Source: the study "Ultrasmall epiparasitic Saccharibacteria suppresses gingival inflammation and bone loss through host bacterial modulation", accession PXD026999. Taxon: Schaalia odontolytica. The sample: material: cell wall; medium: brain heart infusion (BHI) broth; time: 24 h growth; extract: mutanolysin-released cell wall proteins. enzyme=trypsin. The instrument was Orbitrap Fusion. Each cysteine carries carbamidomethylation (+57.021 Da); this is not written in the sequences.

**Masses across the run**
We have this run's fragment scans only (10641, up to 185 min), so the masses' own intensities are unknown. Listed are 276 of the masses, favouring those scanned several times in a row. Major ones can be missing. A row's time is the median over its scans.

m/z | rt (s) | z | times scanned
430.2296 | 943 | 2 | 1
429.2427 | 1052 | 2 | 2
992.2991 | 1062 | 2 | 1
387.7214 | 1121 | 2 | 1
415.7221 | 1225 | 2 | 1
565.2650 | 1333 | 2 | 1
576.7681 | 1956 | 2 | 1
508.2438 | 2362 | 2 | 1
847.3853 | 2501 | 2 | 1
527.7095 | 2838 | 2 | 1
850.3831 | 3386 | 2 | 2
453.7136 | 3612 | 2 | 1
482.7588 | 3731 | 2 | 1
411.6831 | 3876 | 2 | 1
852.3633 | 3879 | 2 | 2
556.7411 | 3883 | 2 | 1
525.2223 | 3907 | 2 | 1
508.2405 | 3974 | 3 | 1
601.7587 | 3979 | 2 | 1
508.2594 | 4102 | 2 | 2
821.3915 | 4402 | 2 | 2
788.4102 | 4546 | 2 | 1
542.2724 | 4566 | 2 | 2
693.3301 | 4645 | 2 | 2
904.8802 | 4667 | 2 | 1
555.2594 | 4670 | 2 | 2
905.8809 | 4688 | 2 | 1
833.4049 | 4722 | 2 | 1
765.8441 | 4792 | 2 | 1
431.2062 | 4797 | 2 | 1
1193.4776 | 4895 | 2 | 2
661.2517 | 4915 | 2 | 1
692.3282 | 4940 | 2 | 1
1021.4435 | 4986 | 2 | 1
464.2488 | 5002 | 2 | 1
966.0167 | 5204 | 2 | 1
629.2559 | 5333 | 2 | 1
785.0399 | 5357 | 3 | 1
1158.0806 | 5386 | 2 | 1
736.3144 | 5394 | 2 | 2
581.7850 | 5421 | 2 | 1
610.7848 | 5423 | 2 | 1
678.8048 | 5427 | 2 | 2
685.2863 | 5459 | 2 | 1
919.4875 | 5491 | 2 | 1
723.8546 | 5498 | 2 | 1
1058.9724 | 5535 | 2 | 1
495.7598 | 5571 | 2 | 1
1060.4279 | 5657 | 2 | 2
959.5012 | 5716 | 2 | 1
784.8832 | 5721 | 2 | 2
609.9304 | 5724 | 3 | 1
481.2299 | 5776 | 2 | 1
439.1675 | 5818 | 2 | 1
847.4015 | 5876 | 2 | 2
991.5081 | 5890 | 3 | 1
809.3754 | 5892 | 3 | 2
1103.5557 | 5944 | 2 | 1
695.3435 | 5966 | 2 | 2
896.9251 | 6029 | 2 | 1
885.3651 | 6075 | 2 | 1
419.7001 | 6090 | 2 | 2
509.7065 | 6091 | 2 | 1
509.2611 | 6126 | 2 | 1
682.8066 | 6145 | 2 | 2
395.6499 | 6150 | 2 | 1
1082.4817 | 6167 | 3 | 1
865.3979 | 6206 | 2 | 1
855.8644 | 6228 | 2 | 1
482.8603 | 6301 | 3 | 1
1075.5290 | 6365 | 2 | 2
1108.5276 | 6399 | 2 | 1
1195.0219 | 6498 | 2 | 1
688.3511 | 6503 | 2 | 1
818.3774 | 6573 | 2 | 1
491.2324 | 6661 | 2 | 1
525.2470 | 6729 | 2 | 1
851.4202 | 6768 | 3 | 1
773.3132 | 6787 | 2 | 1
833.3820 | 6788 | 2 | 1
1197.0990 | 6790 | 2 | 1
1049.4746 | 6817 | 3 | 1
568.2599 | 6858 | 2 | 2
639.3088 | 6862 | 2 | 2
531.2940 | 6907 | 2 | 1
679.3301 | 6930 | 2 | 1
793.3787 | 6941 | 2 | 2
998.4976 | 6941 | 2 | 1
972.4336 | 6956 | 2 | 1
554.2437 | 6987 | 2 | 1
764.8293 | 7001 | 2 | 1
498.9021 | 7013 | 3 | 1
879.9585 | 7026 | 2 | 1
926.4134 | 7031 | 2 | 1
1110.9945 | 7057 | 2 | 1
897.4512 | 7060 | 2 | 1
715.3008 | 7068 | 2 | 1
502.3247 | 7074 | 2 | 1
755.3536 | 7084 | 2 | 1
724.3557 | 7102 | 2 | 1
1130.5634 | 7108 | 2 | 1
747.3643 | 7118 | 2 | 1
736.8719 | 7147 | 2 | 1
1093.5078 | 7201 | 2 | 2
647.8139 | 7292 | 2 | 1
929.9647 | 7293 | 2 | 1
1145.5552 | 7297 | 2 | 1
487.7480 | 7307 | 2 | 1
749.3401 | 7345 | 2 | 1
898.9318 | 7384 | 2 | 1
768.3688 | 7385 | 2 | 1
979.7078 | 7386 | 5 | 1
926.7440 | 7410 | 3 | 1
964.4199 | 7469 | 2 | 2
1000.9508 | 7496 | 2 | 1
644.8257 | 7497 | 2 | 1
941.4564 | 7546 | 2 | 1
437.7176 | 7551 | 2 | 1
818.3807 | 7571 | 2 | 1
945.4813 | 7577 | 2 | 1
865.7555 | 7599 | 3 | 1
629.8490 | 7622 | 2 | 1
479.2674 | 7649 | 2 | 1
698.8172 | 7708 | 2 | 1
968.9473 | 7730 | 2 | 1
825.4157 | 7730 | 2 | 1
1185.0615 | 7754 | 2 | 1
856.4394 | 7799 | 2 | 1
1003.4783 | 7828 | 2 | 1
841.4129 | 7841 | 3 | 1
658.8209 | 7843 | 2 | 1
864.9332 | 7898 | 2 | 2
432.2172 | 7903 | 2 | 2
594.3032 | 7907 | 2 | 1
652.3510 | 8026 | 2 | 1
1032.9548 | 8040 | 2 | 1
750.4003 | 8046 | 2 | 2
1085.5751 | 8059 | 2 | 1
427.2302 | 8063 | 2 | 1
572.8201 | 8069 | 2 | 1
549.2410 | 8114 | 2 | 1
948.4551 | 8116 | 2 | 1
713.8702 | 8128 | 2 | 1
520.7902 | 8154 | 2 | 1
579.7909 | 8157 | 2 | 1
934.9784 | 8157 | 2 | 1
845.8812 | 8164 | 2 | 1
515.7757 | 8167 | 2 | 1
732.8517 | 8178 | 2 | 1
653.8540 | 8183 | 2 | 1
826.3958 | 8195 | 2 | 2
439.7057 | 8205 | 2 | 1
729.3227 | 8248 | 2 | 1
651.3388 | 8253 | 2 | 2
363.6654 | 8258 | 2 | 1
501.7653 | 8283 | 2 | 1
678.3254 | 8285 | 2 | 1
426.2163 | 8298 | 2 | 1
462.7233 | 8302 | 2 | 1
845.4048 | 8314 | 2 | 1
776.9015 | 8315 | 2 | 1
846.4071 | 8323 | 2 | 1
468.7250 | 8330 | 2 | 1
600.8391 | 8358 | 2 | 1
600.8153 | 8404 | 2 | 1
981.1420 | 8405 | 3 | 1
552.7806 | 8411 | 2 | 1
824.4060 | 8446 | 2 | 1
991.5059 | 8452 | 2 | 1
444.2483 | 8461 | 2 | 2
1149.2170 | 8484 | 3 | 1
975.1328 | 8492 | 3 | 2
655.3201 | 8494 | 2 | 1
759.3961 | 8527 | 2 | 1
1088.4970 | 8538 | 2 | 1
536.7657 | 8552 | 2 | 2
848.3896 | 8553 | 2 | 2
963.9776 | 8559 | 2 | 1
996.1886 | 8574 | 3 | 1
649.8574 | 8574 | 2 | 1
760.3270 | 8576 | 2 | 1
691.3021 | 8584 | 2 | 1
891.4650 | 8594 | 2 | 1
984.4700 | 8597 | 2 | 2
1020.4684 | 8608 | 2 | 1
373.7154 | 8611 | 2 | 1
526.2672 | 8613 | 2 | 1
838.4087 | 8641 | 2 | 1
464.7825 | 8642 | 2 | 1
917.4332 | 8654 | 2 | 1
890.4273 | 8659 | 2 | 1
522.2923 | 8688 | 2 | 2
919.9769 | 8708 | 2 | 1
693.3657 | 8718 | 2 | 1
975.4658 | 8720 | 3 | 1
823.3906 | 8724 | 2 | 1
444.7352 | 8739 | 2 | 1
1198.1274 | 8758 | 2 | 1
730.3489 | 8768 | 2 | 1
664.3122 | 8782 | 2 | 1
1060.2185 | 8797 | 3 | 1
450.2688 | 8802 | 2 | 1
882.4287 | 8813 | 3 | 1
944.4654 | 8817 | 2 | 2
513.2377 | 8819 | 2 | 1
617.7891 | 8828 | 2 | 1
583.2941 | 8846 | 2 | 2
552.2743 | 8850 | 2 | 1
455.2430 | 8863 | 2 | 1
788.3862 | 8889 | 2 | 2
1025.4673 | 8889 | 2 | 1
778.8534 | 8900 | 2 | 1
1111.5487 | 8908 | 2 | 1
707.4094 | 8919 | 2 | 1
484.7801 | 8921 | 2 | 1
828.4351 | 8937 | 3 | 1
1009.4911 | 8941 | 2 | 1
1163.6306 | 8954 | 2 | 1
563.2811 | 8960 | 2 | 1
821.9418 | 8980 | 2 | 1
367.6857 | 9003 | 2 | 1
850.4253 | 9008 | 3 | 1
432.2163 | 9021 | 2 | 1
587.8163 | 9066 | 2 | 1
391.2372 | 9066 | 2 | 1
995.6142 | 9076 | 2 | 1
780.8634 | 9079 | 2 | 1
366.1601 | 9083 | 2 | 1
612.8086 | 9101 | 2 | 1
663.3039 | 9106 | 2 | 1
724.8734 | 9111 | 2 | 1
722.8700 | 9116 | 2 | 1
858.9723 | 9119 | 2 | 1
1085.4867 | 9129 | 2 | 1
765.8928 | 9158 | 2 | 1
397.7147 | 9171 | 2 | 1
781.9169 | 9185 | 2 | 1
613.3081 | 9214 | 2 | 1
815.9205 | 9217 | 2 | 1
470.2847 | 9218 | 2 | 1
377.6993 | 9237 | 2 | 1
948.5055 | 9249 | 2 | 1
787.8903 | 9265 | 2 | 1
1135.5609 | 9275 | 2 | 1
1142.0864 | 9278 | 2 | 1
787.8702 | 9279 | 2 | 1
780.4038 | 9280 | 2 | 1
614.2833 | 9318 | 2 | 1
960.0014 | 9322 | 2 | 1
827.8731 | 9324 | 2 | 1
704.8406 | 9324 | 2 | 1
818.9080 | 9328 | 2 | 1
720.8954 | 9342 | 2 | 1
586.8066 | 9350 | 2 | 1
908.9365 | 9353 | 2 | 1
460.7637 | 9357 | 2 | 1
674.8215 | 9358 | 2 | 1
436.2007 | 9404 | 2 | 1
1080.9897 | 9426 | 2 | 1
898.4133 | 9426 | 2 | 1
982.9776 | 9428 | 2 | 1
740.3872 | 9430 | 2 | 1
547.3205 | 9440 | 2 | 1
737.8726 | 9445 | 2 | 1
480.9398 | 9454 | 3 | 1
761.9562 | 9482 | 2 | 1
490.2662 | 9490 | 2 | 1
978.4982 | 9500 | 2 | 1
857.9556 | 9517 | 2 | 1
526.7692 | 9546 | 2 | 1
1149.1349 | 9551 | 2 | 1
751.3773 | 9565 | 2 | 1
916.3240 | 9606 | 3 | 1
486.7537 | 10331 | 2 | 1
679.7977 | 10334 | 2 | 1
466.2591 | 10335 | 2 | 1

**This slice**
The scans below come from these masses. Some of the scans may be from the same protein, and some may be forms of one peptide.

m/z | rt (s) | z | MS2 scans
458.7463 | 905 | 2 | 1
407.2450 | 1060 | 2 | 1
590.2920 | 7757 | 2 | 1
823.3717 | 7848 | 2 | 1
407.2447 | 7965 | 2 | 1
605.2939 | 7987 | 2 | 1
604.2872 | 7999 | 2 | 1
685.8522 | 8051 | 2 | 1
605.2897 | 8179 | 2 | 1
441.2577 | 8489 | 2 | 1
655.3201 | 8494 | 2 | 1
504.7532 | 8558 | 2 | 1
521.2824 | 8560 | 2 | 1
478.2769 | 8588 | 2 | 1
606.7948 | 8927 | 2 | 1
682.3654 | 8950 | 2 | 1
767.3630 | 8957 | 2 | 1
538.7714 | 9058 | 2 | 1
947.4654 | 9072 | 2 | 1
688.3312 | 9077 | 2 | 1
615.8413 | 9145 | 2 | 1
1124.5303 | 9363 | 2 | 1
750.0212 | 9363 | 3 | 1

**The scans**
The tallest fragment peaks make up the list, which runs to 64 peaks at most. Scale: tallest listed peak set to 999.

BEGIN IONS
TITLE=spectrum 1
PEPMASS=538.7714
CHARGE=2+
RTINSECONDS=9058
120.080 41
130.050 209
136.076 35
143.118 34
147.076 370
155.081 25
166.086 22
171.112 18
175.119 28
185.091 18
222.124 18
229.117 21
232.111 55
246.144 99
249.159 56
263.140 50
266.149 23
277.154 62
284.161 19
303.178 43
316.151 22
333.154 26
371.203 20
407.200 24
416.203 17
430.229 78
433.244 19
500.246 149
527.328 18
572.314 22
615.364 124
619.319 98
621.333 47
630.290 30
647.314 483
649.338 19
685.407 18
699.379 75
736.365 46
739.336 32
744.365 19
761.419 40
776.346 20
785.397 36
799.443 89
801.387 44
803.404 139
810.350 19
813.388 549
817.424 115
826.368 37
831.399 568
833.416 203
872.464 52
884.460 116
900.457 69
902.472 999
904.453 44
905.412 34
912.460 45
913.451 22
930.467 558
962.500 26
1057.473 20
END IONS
Assignments: 147.076 y(1) +Q | 246.144 y(2) +V | 430.229 y(4) +PS | 371.203 b(3) +VRD | 500.246 b(4) +E | 647.314 b(5) +F | 744.365 b(6) +P | 831.399 b(7) +S | 416.203 b(7)(2+) | 930.467 b(8) +V | 130.050 y(1)-17 | 229.117 y(2)-17 | 316.151 y(3)-17 | 630.290 b(5)-17 | 813.388 b(7)-18 | 407.200 b(7)-18(2+) | 912.460 b(8)-18 | 619.319 a(5) | 803.404 a(7) | 902.472 a(8) | 185.091 int PS | 266.149 int PSV-18 | 284.161 int PSV | 120.080 Imm-F
Suggested sequence: VRDEFPSVQ - 99%
Source protein: Collagen-binding protein (APY09_01955, A0A0V8RYL5)

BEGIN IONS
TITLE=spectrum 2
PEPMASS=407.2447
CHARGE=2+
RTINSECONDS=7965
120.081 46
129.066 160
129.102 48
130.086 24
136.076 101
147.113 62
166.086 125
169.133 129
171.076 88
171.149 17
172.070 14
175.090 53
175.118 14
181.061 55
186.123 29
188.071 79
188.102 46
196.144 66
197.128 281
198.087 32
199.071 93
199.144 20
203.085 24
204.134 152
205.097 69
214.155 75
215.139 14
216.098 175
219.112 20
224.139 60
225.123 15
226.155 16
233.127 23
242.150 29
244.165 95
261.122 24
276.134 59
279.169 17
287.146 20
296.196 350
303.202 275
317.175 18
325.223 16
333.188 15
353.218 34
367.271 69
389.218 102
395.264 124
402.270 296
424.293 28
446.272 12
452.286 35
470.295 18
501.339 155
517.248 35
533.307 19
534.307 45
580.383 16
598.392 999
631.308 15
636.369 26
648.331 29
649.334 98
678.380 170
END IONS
Assignments: 147.113 y(1) +K | 204.134 y(2) +G | 303.202 y(3) +V | 402.270 y(4) +V | 501.339 y(5) +V | 598.392 y(6) +P | 216.098 b(2) +TN | 129.102 y(1)-18 | 130.086 y(1)-17 | 186.123 y(2)-18 | 198.087 b(2)-18 | 199.071 b(2)-17 | 188.102 a(2) | 169.133 int PV-28 | 171.149 int VV-28 | 197.128 int PV | 199.144 int VV | 296.196 int PVV | 395.264 int PVVV | 452.286 int PVVVG
Suggested sequence: TNPVVVGK - 99%
Source protein: Collagen-binding protein (APY09_01955, A0A0V8RYL5)

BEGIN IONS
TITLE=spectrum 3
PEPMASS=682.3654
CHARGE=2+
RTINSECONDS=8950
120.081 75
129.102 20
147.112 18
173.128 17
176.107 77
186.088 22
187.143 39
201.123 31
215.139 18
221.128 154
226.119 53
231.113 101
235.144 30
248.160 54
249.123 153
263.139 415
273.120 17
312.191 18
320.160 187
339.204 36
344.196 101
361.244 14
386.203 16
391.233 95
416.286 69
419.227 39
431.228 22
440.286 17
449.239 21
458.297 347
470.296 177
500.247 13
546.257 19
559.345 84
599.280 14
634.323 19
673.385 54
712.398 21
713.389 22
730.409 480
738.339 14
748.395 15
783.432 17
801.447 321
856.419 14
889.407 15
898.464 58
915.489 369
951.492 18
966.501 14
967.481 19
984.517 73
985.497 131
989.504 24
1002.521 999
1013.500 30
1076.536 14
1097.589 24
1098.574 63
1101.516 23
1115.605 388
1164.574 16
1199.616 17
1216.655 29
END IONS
Assignments: 147.112 y(1) +K | 248.160 y(2) +T | 361.244 y(3) +L | 458.297 y(4) +P | 559.345 y(5) +T | 673.385 y(6) +N | 730.409 y(7) +G | 801.447 y(8) +A | 915.489 y(9) +N | 1002.521 y(10) +S | 1115.605 y(11) +I | 1216.655 y(12) +T | 249.123 b(2) +FT | 449.239 b(4) +IS | 634.323 b(6) +NA | 129.102 y(1)-18 | 440.286 y(4)-18 | 712.398 y(7)-18 | 713.389 y(7)-17 | 783.432 y(8)-18 | 898.464 y(9)-17 | 984.517 y(10)-18 | 985.497 y(10)-17 | 1097.589 y(11)-18 | 231.113 b(2)-18 | 344.196 b(3)-18 | 431.228 b(4)-18 | 546.257 b(5)-17 | 889.407 b(9)-17 | 221.128 a(2) | 173.128 int IS-28 | 186.088 int NA | 187.143 int TI-28 | 201.123 int IS | 215.139 int TI | 273.120 int SNA | 312.191 int TPL | 386.203 int ISNA | 120.081 Imm-F
Suggested sequence: FTISNAGNTPLTK - 99%
Source protein: Collagen-binding protein (APY09_01955, A0A0V8RYL5)

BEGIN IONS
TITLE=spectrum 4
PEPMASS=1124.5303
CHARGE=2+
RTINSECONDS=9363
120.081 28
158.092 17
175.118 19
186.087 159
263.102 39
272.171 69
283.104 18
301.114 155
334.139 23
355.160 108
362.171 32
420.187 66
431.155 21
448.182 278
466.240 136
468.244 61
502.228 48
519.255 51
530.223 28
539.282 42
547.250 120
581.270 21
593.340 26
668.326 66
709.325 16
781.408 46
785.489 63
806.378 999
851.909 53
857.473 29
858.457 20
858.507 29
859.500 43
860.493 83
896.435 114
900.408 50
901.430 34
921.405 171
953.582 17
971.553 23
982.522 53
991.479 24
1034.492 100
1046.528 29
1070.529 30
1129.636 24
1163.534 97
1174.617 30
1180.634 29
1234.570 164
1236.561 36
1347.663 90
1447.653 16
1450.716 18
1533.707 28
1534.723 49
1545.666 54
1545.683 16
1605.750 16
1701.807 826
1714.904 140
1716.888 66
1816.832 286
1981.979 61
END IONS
Assignments: 175.118 y(1) +R | 466.240 y(4) +GAY | 581.270 y(5) +D | 709.325 y(7) +GA | 806.378 y(8) +P | 921.405 y(9) +D | 1034.492 y(10) +I | 1163.534 y(11) +E | 1234.570 y(12) +A | 1347.663 y(13) +I | 1533.707 y(15) +GE | 1701.807 y(17) +PA | 186.087 b(2) +NA | 301.114 b(3) +D | 448.182 b(4) +F | 547.250 b(5) +V | 283.104 b(3)-18 | 431.155 b(4)-17 | 530.223 b(5)-17 | 158.092 a(2) | 420.187 a(4) | 519.255 a(5) | 263.102 int DF | 334.139 int ADF | 355.160 int PAGE | 362.171 int DFV | 468.244 int PAGEI | 539.282 int PAGEIA | 120.081 Imm-F | 1534.723 y(15) 13C
Suggested sequence: NADFVPAGEIAEIDPGADGAYR - 99%
Source protein: Collagen-binding protein (APY09_01955, A0A0V8RYL5)

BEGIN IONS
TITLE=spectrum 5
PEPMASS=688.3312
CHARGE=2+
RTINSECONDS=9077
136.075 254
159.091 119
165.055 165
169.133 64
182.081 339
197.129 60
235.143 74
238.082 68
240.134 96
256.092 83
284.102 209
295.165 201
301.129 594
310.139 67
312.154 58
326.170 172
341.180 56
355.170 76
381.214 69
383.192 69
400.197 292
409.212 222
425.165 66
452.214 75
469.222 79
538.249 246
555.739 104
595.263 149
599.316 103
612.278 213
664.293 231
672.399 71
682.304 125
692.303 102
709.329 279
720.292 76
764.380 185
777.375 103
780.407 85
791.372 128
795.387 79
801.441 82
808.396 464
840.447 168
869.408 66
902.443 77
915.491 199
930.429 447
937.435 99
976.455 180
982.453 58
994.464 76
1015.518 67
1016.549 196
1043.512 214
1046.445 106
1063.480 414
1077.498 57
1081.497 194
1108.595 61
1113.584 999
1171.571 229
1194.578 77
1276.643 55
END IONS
Assignments: 182.081 y(1) +Y | 295.165 y(2) +L | 764.380 y(7) | 976.455 y(9) +PD | 301.129 b(2) +WN | 400.197 b(3) +V | 612.278 b(5) +PD | 709.329 b(6) +P | 808.396 b(7) +V | 937.435 b(8) +E | 994.464 b(9) +G | 1081.497 b(10) +S | 1194.578 b(11) +L | 1171.571 y(11)-18 | 284.102 b(2)-17 | 692.303 b(6)-17 | 791.372 b(7)-17 | 1063.480 b(10)-18 | 780.407 a(7) | 169.133 int VP-28 | 197.129 int VP | 310.139 int PDP | 312.154 int VPD | 326.170 int PVE | 383.192 int PVEG | 538.249 int PDPVE | 136.075 Imm-Y | 159.091 Imm-W
Suggested sequence: WNVPDPVEGSLY - 99%
Source protein: Collagen-binding protein (APY09_01955, A0A0V8RYL5)

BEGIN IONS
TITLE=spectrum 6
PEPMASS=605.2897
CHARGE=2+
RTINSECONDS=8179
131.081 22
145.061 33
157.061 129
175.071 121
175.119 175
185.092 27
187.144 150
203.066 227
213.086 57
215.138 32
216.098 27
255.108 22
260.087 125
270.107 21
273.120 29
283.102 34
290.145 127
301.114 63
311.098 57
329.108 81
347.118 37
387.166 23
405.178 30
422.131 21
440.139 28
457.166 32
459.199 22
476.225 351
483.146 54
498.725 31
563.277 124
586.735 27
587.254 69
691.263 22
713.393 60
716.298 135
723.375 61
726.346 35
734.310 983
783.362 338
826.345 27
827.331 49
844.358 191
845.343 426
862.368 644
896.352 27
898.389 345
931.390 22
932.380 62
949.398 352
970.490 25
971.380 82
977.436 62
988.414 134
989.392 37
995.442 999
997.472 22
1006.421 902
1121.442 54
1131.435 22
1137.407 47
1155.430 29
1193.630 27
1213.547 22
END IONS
Assignments: 175.119 y(1) +R | 563.277 y(5) | 726.346 y(6) +Y | 783.362 y(7) +G | 898.389 y(8) +D | 995.442 y(9) +P | 215.138 b(2) +TI | 977.436 y(9)-18 | 187.144 a(2) | 270.107 int PDG
Suggested sequence: TIPDGYSETAR - 99%
Source protein: Collagen-binding protein (APY09_01955, A0A0V8RYL5)

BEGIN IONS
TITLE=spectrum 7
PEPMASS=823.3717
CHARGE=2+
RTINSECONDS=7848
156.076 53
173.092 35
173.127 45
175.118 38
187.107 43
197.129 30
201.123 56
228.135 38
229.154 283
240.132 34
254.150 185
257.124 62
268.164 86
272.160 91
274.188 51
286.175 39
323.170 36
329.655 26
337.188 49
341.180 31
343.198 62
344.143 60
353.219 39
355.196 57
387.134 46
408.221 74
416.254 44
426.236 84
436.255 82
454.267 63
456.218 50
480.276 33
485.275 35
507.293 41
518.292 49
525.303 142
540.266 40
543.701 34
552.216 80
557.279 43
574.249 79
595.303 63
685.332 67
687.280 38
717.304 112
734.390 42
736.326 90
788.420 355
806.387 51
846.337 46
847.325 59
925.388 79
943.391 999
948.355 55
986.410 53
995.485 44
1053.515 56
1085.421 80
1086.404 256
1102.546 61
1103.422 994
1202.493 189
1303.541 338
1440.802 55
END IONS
Assignments: 156.076 y(1) +H | 257.124 y(2) +T | 456.218 y(4) +AQ | 717.304 y(6) +CT | 846.337 y(7) +E | 943.391 y(8) +P | 1103.422 y(9) +C | 552.216 y(9)(2+) | 1202.493 y(10) +V | 1303.541 y(11) +T | 272.160 b(3) +ASL | 343.198 b(4) +A | 925.388 y(8)-18 | 1085.421 y(9)-18 | 1086.404 y(9)-17 | 543.701 y(9)-17(2+) | 254.150 b(3)-18 | 426.236 b(5)-18 | 525.303 b(6)-18 | 685.332 b(7)-18 | 173.092 int AT | 173.127 int SL-28 | 201.123 int SL | 268.164 int LAT-18 | 286.175 int LAT | 387.134 int CPE | 687.280 int PECTAQ
Suggested sequence: ASLATVCPECTAQTH - 99%
Source protein: Collagen-binding protein (APY09_01955, A0A0V8RYL5)

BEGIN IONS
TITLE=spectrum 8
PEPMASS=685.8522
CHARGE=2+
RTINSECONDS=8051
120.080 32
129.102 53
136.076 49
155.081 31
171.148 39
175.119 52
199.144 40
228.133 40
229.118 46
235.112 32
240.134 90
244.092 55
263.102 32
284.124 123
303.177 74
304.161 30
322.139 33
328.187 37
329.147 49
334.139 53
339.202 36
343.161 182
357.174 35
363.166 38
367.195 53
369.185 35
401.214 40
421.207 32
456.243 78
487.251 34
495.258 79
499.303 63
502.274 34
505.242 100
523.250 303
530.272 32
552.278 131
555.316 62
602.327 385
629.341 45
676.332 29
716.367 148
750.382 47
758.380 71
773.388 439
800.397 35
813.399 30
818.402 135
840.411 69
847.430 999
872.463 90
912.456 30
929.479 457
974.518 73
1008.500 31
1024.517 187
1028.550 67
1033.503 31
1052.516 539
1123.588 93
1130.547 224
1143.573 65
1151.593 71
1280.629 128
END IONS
Assignments: 175.119 y(1) +R | 716.367 y(7) | 773.388 y(8) +G | 872.463 y(9) +V | 929.479 y(10) +G | 1028.550 y(11) +V | 1143.573 y(12) +D | 228.133 b(2) +LN | 343.161 b(3) +D | 530.272 y(5)-18 | 912.456 y(10)-17 | 456.243 y(10)-18(2+) | 329.147 int NDV
Suggested sequence: LNDVGVGPASSQAR - 99%
Source protein: Collagen-binding protein (APY09_01955, A0A0V8RYL5)

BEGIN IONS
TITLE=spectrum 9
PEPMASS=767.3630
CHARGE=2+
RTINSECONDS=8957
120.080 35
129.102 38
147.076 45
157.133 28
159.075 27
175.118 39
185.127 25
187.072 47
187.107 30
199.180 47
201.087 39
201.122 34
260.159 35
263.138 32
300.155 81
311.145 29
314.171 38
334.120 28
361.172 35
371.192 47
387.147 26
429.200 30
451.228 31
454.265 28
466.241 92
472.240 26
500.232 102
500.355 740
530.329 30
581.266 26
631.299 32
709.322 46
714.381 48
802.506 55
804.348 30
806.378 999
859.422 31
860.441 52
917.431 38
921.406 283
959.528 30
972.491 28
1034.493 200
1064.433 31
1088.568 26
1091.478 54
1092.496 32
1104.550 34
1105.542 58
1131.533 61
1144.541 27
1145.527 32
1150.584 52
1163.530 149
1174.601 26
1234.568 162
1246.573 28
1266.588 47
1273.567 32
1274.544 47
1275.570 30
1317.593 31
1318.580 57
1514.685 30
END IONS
Relative to scan 4, the neutral mass is about 714.33 Da lighter. Shared peaks include scan 4's y(4), y(5), y(7), y(8), y(9), y(10), y(11) and y(12).
Assignments: 175.118 y(1) +R | 466.241 y(4) +GAY | 581.266 y(5) +D | 709.322 y(7) +GA | 806.378 y(8) +P | 921.406 y(9) +D | 1034.493 y(10) +I | 1163.530 y(11) +E | 1234.568 y(12) +A | 187.072 b(2) +GE | 300.155 b(3) +I | 371.192 b(4) +A | 500.232 b(5) +E | 1145.527 y(11)-18 | 159.075 a(2) | 472.240 a(5) | 157.133 int IA-28 | 185.127 int IA | 201.087 int AE | 314.171 int EIA | 429.200 int AEID
Suggested sequence: GEIAEIDPGADGAYR - 99%
Source protein: Collagen-binding protein (APY09_01955, A0A0V8RYL5)

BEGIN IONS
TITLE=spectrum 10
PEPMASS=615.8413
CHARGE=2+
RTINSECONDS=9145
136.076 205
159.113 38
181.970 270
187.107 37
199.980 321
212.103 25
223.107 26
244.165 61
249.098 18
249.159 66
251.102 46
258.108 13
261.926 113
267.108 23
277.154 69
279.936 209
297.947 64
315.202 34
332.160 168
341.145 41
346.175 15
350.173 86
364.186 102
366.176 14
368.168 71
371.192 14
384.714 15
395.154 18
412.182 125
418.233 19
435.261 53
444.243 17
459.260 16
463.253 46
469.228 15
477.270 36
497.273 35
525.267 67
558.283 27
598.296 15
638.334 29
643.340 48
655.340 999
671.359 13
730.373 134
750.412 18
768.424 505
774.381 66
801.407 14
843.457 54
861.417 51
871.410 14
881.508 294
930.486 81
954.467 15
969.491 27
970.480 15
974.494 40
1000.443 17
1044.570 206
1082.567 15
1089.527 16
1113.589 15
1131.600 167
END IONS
Assignments: 244.165 y(2) +PK | 315.202 y(3) +A | 444.243 y(4) +E | 558.283 y(5) +N | 655.340 y(6) +P | 768.424 y(7) +L | 384.714 y(7)(2+) | 881.508 y(8) +L | 1044.570 y(9) +Y | 1131.600 y(10) +S | 187.107 b(2) +VS | 350.173 b(3) +Y | 463.253 b(4) +L | 750.412 y(7)-18 | 1113.589 y(10)-18 | 332.160 b(3)-18 | 970.480 b(9)-17 | 159.113 a(2) | 435.261 a(4) | 212.103 int PN | 223.107 int SY-28 | 249.159 int YL-28 | 251.102 int SY | 277.154 int YL | 341.145 int PNE | 346.175 int SYL-18 | 364.186 int SYL | 412.182 int PNEA | 477.270 int SYLL | 136.076 Imm-Y
Suggested sequence: VSYLLPNEAPK - 99%
Source protein: Collagen-binding protein (APY09_01955, A0A0V8RYL5)

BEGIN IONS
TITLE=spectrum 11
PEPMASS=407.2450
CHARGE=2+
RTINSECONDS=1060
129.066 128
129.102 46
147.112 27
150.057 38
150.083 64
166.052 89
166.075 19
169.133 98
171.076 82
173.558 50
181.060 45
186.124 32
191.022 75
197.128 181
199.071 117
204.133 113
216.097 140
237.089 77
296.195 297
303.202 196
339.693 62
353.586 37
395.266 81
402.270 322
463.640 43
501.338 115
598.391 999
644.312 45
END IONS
The same precursor as scan 2, but 115 min earlier. The peaks in common include that scan's b(2), y(1), y(2), y(3), y(4), y(5) and y(6).
Assignments: 147.112 y(1) +K | 204.133 y(2) +G | 303.202 y(3) +V | 402.270 y(4) +V | 501.338 y(5) +V | 598.391 y(6) +P | 216.097 b(2) +TN | 129.102 y(1)-18 | 186.124 y(2)-18 | 199.071 b(2)-17 | 169.133 int PV-28 | 197.128 int PV | 296.195 int PVV | 395.266 int PVVV
Suggested sequence: TNPVVVGK - 99%
Source protein: Collagen-binding protein (APY09_01955, A0A0V8RYL5)

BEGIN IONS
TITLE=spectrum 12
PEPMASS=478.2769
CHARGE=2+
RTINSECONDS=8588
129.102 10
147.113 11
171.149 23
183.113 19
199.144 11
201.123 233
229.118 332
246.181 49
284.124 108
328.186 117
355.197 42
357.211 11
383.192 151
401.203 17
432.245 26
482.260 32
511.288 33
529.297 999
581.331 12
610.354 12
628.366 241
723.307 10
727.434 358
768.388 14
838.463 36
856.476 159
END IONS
Assignments: 147.113 y(1) +K | 246.181 y(2) +V | 432.245 y(4) +GE | 529.297 y(5) +P | 628.366 y(6) +V | 727.434 y(7) +V | 856.476 y(8) +E | 229.118 b(2) +VE | 328.186 b(3) +V | 581.331 b(6) +VPG | 129.102 y(1)-18 | 357.211 y(3)-18 | 511.288 y(5)-18 | 610.354 y(6)-18 | 838.463 y(8)-18 | 201.123 a(2) | 171.149 int VV-28 | 199.144 int VV | 284.124 int PGE | 383.192 int VPGE
Suggested sequence: VEVVPGEVK - 99%
Source protein: Collagen-binding protein (APY09_01955, A0A0V8RYL5)

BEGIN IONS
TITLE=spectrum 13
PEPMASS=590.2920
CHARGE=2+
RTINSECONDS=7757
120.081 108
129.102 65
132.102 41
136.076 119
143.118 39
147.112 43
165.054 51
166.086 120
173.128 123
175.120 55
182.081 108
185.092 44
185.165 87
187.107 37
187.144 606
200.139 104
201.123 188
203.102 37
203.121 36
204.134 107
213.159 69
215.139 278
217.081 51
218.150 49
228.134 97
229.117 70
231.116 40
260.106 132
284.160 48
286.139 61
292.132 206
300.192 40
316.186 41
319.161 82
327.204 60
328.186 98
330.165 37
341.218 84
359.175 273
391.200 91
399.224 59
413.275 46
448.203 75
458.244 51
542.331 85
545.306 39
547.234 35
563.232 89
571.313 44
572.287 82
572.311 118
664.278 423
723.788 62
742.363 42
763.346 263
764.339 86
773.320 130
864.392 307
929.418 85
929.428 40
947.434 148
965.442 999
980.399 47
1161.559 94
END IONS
Assignments: 147.112 y(1) +K | 204.134 y(2) +G | 319.161 y(3) +N(+0.98) | 448.203 y(4) +E | 563.232 y(5) +D | 664.278 y(6) +T | 763.346 y(7) +V | 864.392 y(8) +T | 965.442 y(9) +T | 215.139 b(2) +TL | 316.186 b(3) +T | 129.102 y(1)-18 | 187.107 y(2)-17 | 947.434 y(9)-18 | 399.224 b(4)-18 | 187.144 a(2) | 173.128 int TV-28 | 185.092 int TT-18 | 201.123 int TV | 203.102 int TT | 217.081 int TD
Suggested sequence: TLTTVTDEN(+0.98)GK - 99%
Source protein: Collagen-binding protein (APY09_01955, A0A0V8RYL5)

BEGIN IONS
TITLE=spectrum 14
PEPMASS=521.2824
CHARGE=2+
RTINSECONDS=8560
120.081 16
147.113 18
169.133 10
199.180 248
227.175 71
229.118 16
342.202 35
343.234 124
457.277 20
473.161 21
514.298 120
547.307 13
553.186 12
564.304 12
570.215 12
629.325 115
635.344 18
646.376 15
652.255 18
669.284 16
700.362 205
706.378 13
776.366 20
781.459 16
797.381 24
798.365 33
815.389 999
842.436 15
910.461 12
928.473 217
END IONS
Assignments: 147.113 y(1) +K | 343.234 y(3) +PV | 457.277 y(4) +N | 514.298 y(5) +G | 629.325 y(6) +D | 700.362 y(7) +A | 815.389 y(8) +D | 928.473 y(9) +L | 227.175 b(2) +LL | 342.202 b(3) +D | 797.381 y(8)-18 | 798.365 y(8)-17 | 910.461 y(9)-18 | 199.180 a(2) | 229.118 int LD
Suggested sequence: LLDADGNPVK - 99%
Source protein: Collagen-binding protein (APY09_01955, A0A0V8RYL5)

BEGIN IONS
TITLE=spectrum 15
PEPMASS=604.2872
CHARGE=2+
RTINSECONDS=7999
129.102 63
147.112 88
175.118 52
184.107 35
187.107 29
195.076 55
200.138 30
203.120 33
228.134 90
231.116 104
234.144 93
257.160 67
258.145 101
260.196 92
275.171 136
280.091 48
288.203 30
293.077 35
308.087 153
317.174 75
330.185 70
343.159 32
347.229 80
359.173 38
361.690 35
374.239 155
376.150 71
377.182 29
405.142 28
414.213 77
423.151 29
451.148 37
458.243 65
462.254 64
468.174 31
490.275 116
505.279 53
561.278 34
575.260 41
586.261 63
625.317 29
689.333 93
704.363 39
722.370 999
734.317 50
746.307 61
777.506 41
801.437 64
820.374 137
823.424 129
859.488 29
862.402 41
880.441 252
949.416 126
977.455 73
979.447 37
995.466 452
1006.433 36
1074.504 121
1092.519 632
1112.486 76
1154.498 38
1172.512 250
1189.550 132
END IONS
Assignments: 147.112 y(1) +K | 234.144 y(2) +S | 347.229 y(3) +L | 462.254 y(4) +D | 625.317 y(5) +Y | 722.370 y(6) +P | 361.690 y(6)(2+) | 823.424 y(7) +T | 880.441 y(8) +G | 995.466 y(9) +D | 1092.519 y(10) +P | 129.102 y(1)-18 | 704.363 y(6)-18 | 977.455 y(9)-18 | 1074.504 y(10)-18 | 195.076 b(2)-17 | 468.174 b(5)-17 | 184.107 a(2) | 376.150 int PYD
Suggested sequence: NPDGTPYDLSK isolated at M+1 - 99%
Source protein: Collagen-binding protein (APY09_01955, A0A0V8RYL5)

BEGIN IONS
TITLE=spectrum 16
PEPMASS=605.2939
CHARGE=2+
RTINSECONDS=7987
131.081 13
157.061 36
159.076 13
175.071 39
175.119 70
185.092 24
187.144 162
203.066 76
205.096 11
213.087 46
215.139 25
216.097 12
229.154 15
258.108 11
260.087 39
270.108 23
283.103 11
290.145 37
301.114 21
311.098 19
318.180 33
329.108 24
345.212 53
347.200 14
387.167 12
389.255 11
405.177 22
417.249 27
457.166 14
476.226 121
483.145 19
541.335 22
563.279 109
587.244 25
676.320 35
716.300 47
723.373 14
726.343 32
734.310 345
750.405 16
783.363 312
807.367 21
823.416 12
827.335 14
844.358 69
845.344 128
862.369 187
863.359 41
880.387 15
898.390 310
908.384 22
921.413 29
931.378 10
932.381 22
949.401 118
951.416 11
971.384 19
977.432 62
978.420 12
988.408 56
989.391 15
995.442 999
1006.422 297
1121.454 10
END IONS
Same precursor as scan 6, but 3 min earlier. The peaks in common include that scan's b(2), y(1), y(5), y(6), y(7), y(8) and y(9).
Assignments: 175.119 y(1) +R | 347.200 y(3) +TA | 563.279 y(5) +SE | 726.343 y(6) +Y | 783.363 y(7) +G | 898.390 y(8) +D | 995.442 y(9) +P | 215.139 b(2) +TI | 880.387 y(8)-18 | 977.432 y(9)-18 | 978.420 y(9)-17 | 187.144 a(2) | 185.092 int PD-28 | 213.087 int PD | 270.108 int PDG
Suggested sequence: TIPDGYSETAR - 99%
Source protein: Collagen-binding protein (APY09_01955, A0A0V8RYL5)

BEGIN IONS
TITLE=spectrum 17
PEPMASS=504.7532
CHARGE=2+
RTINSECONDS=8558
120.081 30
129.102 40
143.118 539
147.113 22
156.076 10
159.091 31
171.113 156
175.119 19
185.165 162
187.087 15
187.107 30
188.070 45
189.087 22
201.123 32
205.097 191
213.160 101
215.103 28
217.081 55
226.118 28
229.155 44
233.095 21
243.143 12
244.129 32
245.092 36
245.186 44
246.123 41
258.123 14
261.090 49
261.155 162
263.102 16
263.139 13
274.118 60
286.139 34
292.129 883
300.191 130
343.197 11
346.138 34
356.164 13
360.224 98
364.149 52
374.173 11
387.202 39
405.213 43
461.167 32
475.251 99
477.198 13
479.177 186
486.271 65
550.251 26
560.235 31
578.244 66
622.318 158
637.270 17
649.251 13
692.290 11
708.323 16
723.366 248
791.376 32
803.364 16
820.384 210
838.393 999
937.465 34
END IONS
Assignments: 147.113 y(1) +K | 261.155 y(2) +N | 360.224 y(3) +V | 475.251 y(4) +D | 622.318 y(5) +F | 723.366 y(6) +T | 838.393 y(7) +D | 937.465 y(8) +V | 171.113 b(2) +AV | 286.139 b(3) +D | 129.102 y(1)-18 | 243.143 y(2)-18 | 244.129 y(2)-17 | 343.197 y(3)-17 | 820.384 y(7)-18 | 143.118 a(2) | 187.107 int VD-28 | 189.087 int DT-28 | 215.103 int VD | 217.081 int DT | 263.102 int FD | 346.138 int DTF-18 | 364.149 int DTF | 479.177 int DTFD | 120.081 Imm-F
Suggested sequence: AVDTFDVNK - 99%
Source protein: Collagen-binding protein (APY09_01955, A0A0V8RYL5)

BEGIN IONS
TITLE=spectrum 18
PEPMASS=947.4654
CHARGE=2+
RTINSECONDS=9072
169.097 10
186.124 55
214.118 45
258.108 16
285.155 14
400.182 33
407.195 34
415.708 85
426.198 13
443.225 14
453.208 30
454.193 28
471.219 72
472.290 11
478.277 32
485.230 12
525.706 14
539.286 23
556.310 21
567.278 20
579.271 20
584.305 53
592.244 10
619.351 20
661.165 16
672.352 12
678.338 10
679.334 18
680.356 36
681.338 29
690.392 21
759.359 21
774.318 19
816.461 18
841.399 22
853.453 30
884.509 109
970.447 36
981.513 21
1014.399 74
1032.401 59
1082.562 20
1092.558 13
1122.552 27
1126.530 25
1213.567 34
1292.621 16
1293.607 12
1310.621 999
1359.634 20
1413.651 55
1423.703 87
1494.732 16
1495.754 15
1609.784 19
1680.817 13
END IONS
Assignments: 579.271 y(5) | 678.338 y(6) +V | 841.399 y(7) +Y | 970.447 y(8) +E | 1126.530 y(10) +GV | 1213.567 y(11) +S | 1310.621 y(12) +P | 1423.703 y(13) +L | 1494.732 y(14) +A | 1609.784 y(15) +D | 1680.817 y(16) +A | 214.118 b(2) +NV | 285.155 b(3) +A | 400.182 b(4) +D | 471.219 b(5) +A | 584.305 b(6) +L | 1292.621 y(12)-18 | 1293.607 y(12)-17 | 453.208 b(5)-18 | 454.193 b(5)-17 | 567.278 b(6)-17 | 186.124 a(2) | 443.225 a(5) | 556.310 a(6) | 258.108 int ADA
Suggested sequence: NVADALPSGVEYVSSETR - 99%
Source protein: Collagen-binding protein (APY09_01955, A0A0V8RYL5)

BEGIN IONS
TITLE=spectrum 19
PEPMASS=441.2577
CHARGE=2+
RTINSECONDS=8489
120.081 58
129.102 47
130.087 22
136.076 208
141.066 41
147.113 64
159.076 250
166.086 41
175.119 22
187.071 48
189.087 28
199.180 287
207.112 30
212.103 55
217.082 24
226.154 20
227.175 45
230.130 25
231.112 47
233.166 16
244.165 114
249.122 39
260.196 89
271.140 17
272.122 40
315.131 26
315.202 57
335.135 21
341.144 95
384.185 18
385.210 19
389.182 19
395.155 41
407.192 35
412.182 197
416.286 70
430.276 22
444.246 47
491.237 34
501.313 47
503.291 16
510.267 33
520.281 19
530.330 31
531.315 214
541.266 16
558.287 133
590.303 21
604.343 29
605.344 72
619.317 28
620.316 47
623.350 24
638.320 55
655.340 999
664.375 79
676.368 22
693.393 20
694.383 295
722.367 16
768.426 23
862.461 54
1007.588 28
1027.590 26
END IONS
Against scan 10, the neutral mass is about 349.17 Da lighter. Recurring here: that scan's y(2), y(3), y(4), y(5), y(6) and y(7).
Assignments: 147.113 y(1) +K | 244.165 y(2) +P | 315.202 y(3) +A | 444.246 y(4) +E | 558.287 y(5) +N | 655.340 y(6) +P | 768.426 y(7) +L | 227.175 b(2) +LL | 129.102 y(1)-18 | 130.087 y(1)-17 | 226.154 y(2)-18 | 541.266 y(5)-17 | 638.320 y(6)-17 | 199.180 a(2) | 315.131 int NEA | 341.144 int PNE | 412.182 int PNEA
Suggested sequence: LLPNEAPK - 99%
Source protein: Collagen-binding protein (APY09_01955, A0A0V8RYL5)

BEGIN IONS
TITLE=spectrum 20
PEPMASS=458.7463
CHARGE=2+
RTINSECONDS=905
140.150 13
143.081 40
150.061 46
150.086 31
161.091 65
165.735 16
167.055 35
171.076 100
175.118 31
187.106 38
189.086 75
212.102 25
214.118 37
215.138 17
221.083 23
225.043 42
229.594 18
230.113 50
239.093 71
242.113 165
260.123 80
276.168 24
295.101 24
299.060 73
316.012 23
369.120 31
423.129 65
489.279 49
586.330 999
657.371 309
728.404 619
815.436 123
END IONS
Assignments: 175.118 y(1) +R | 276.168 y(2) +T | 489.279 y(4) +NV | 586.330 y(5) +P | 657.371 y(6) +A | 728.404 y(7) +A | 815.436 y(8) +S | 189.086 b(2) +TS | 260.123 b(3) +A | 171.076 b(2)-18 | 242.113 b(3)-18 | 161.091 a(2) | 143.081 int AA | 212.102 int PN | 214.118 int NV | 230.113 int SAA
Suggested sequence: TSAAPNVTR - 99%
Source protein: Collagen-binding protein (APY09_01955, A0A0V8RYL5)

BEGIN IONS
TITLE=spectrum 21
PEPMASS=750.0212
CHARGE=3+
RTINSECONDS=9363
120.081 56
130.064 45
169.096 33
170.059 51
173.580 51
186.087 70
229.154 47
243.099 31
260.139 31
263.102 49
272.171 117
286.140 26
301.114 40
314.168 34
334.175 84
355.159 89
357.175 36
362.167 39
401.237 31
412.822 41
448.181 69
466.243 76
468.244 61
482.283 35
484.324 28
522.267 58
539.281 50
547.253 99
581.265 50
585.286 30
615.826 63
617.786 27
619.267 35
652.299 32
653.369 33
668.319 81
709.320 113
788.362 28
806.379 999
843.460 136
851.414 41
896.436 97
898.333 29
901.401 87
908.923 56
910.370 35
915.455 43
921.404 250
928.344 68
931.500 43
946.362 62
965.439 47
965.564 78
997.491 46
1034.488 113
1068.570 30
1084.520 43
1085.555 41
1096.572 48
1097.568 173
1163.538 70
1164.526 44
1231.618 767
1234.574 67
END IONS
Same neutral mass as scan 4, at another charge and at about the same time. Shared peaks include that scan's y(4), y(5), y(7), y(8), y(9), y(10), y(11) and y(12).
Assignments: 466.243 y(4) | 581.265 y(5) +D | 652.299 y(6) +A | 709.320 y(7) +G | 806.379 y(8) +P | 921.404 y(9) +D | 1034.488 y(10) +I | 1163.538 y(11) +E | 1234.574 y(12) +A | 617.786 y(12)(2+) | 851.414 y(17)(2+) | 186.087 b(2) +NA | 301.114 b(3) +D | 448.181 b(4) +F | 547.253 b(5) +V | 901.401 b(9) | 788.362 y(8)-18 | 169.096 int PA | 263.102 int DF | 314.168 int EIA | 355.159 int PAGE | 362.167 int DFV | 468.244 int PAGEI | 539.281 int PAGEIA | 120.081 Imm-F
Suggested sequence: NADFVPAGEIAEIDPGADGAYR - 99%
Source protein: Collagen-binding protein (APY09_01955, A0A0V8RYL5)

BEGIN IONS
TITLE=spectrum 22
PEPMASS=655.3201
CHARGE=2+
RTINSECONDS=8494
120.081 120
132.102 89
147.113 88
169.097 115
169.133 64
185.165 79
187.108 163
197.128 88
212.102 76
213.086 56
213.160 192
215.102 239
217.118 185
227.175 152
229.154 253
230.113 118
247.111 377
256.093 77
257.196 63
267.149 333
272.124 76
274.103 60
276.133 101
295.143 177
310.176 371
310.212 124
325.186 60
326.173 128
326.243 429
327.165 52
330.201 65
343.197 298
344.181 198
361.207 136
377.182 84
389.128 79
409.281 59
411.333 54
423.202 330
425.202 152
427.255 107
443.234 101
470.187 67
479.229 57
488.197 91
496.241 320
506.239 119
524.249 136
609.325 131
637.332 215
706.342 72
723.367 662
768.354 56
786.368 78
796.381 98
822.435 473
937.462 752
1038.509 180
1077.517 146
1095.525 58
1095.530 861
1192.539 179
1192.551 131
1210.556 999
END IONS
Assignments: 147.113 y(1) +K | 310.176 y(2) +Y | 425.202 y(3) +D | 496.241 y(4) +A | 609.325 y(5) +L | 723.367 y(6) +N | 822.435 y(7) +V | 937.462 y(8) +D | 1038.509 y(9) +T | 1095.530 y(10) +G | 1210.556 y(11) +D | 215.102 b(2) +VD | 272.124 b(3) +G | 488.197 b(5) +TD | 706.342 y(6)-17 | 1077.517 y(10)-18 | 1192.551 y(11)-18 | 470.187 b(5)-18 | 796.381 b(8)-18 | 187.108 a(2) | 256.093 int DGT-18 | 274.103 int DGT | 389.128 int DGTD
Suggested sequence: VDGTDVNLADYK - 99%
Source protein: Collagen-binding protein (APY09_01955, A0A0V8RYL5)

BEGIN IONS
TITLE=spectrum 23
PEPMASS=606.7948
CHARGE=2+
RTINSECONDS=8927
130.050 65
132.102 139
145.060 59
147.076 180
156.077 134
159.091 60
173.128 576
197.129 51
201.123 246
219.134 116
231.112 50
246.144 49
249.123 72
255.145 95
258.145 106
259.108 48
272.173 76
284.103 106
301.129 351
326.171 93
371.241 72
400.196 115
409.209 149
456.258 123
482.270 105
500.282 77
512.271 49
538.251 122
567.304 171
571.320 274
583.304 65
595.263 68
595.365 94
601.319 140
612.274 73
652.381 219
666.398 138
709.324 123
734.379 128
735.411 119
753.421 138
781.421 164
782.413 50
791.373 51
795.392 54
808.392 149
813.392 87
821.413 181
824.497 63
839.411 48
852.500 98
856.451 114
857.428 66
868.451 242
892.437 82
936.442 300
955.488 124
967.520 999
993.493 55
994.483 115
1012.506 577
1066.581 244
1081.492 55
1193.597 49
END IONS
Compared with scan 5, this peptide measures about 163.07 Da lighter. Shared peaks include scan 5's b(2), b(3), b(5), b(6), b(7) and b(10). Shifted by that mass: scan 5's y(7) to 601.319 (y(6) here), y(9) to 813.392 (y(8) here).
Assignments: 132.102 y(1) +L | 219.134 y(2) +S | 601.319 y(6) | 813.392 y(8) +PD | 301.129 b(2) +WN | 400.196 b(3) +V | 612.274 b(5) +PD | 709.324 b(6) +P | 808.392 b(7) +V | 1081.492 b(10) +EGS | 201.123 y(2)-18 | 258.145 y(3)-18 | 583.304 y(6)-18 | 795.392 y(8)-18 | 284.103 b(2)-17 | 791.373 b(7)-17 | 326.171 int PVE | 409.209 int VPDP | 538.251 int PDPVE | 159.091 Imm-W
Suggested sequence: WNVPDPVEGSL - 90%
Source protein: Collagen-binding protein (APY09_01955, A0A0V8RYL5)

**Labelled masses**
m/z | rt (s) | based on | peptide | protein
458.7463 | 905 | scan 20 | TSAAPNVTR | Collagen-binding protein (A0A0V8RYL5)
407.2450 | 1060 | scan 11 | TNPVVVGK | Collagen-binding protein (A0A0V8RYL5)
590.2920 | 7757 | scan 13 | TLTTVTDEN(+0.98)GK | Collagen-binding protein (A0A0V8RYL5)
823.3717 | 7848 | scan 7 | ASLATVCPECTAQTH | Collagen-binding protein (A0A0V8RYL5)
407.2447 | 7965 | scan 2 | TNPVVVGK | Collagen-binding protein (A0A0V8RYL5)
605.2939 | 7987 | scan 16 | TIPDGYSETAR | Collagen-binding protein (A0A0V8RYL5)
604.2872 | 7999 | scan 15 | NPDGTPYDLSK isolated at M+1 | Collagen-binding protein (A0A0V8RYL5)
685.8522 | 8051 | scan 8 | LNDVGVGPASSQAR | Collagen-binding protein (A0A0V8RYL5)
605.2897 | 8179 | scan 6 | TIPDGYSETAR | Collagen-binding protein (A0A0V8RYL5)
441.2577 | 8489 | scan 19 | LLPNEAPK | Collagen-binding protein (A0A0V8RYL5)
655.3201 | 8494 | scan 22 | VDGTDVNLADYK | Collagen-binding protein (A0A0V8RYL5)
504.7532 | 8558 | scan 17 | AVDTFDVNK | Collagen-binding protein (A0A0V8RYL5)
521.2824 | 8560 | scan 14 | LLDADGNPVK | Collagen-binding protein (A0A0V8RYL5)
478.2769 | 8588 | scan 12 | VEVVPGEVK | Collagen-binding protein (A0A0V8RYL5)
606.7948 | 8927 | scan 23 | WNVPDPVEGSL | Collagen-binding protein (A0A0V8RYL5)
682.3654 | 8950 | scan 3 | FTISNAGNTPLTK | Collagen-binding protein (A0A0V8RYL5)
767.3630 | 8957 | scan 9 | GEIAEIDPGADGAYR | Collagen-binding protein (A0A0V8RYL5)
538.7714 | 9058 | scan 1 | VRDEFPSVQ | Collagen-binding protein (A0A0V8RYL5)
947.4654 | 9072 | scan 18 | NVADALPSGVEYVSSETR | Collagen-binding protein (A0A0V8RYL5)
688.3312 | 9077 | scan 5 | WNVPDPVEGSLY | Collagen-binding protein (A0A0V8RYL5)
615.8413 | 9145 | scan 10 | VSYLLPNEAPK | Collagen-binding protein (A0A0V8RYL5)
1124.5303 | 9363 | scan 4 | NADFVPAGEIAEIDPGADGAYR | Collagen-binding protein (A0A0V8RYL5)
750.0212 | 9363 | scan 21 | NADFVPAGEIAEIDPGADGAYR | Collagen-binding protein (A0A0V8RYL5)

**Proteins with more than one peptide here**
- Scans 1, 2, 3, 4, 5, 6, 7, 8, 9, 10, 11, 12, 13, 14, 15, 16, 17, 18, 19, 20, 21, 22 and 23: 20 peptides of Collagen-binding protein (APY09_01955, A0A0V8RYL5). These scans cover residues 616-624, 631-638, 688-698, 717-728, 777-785, 819-853, 863-876, 1005-1015, 1081-1098, 1220-1229, 1258-1278, 1306-1314, 1396-1406, 1485-1495 and 1513-1527 of its 2459 residues.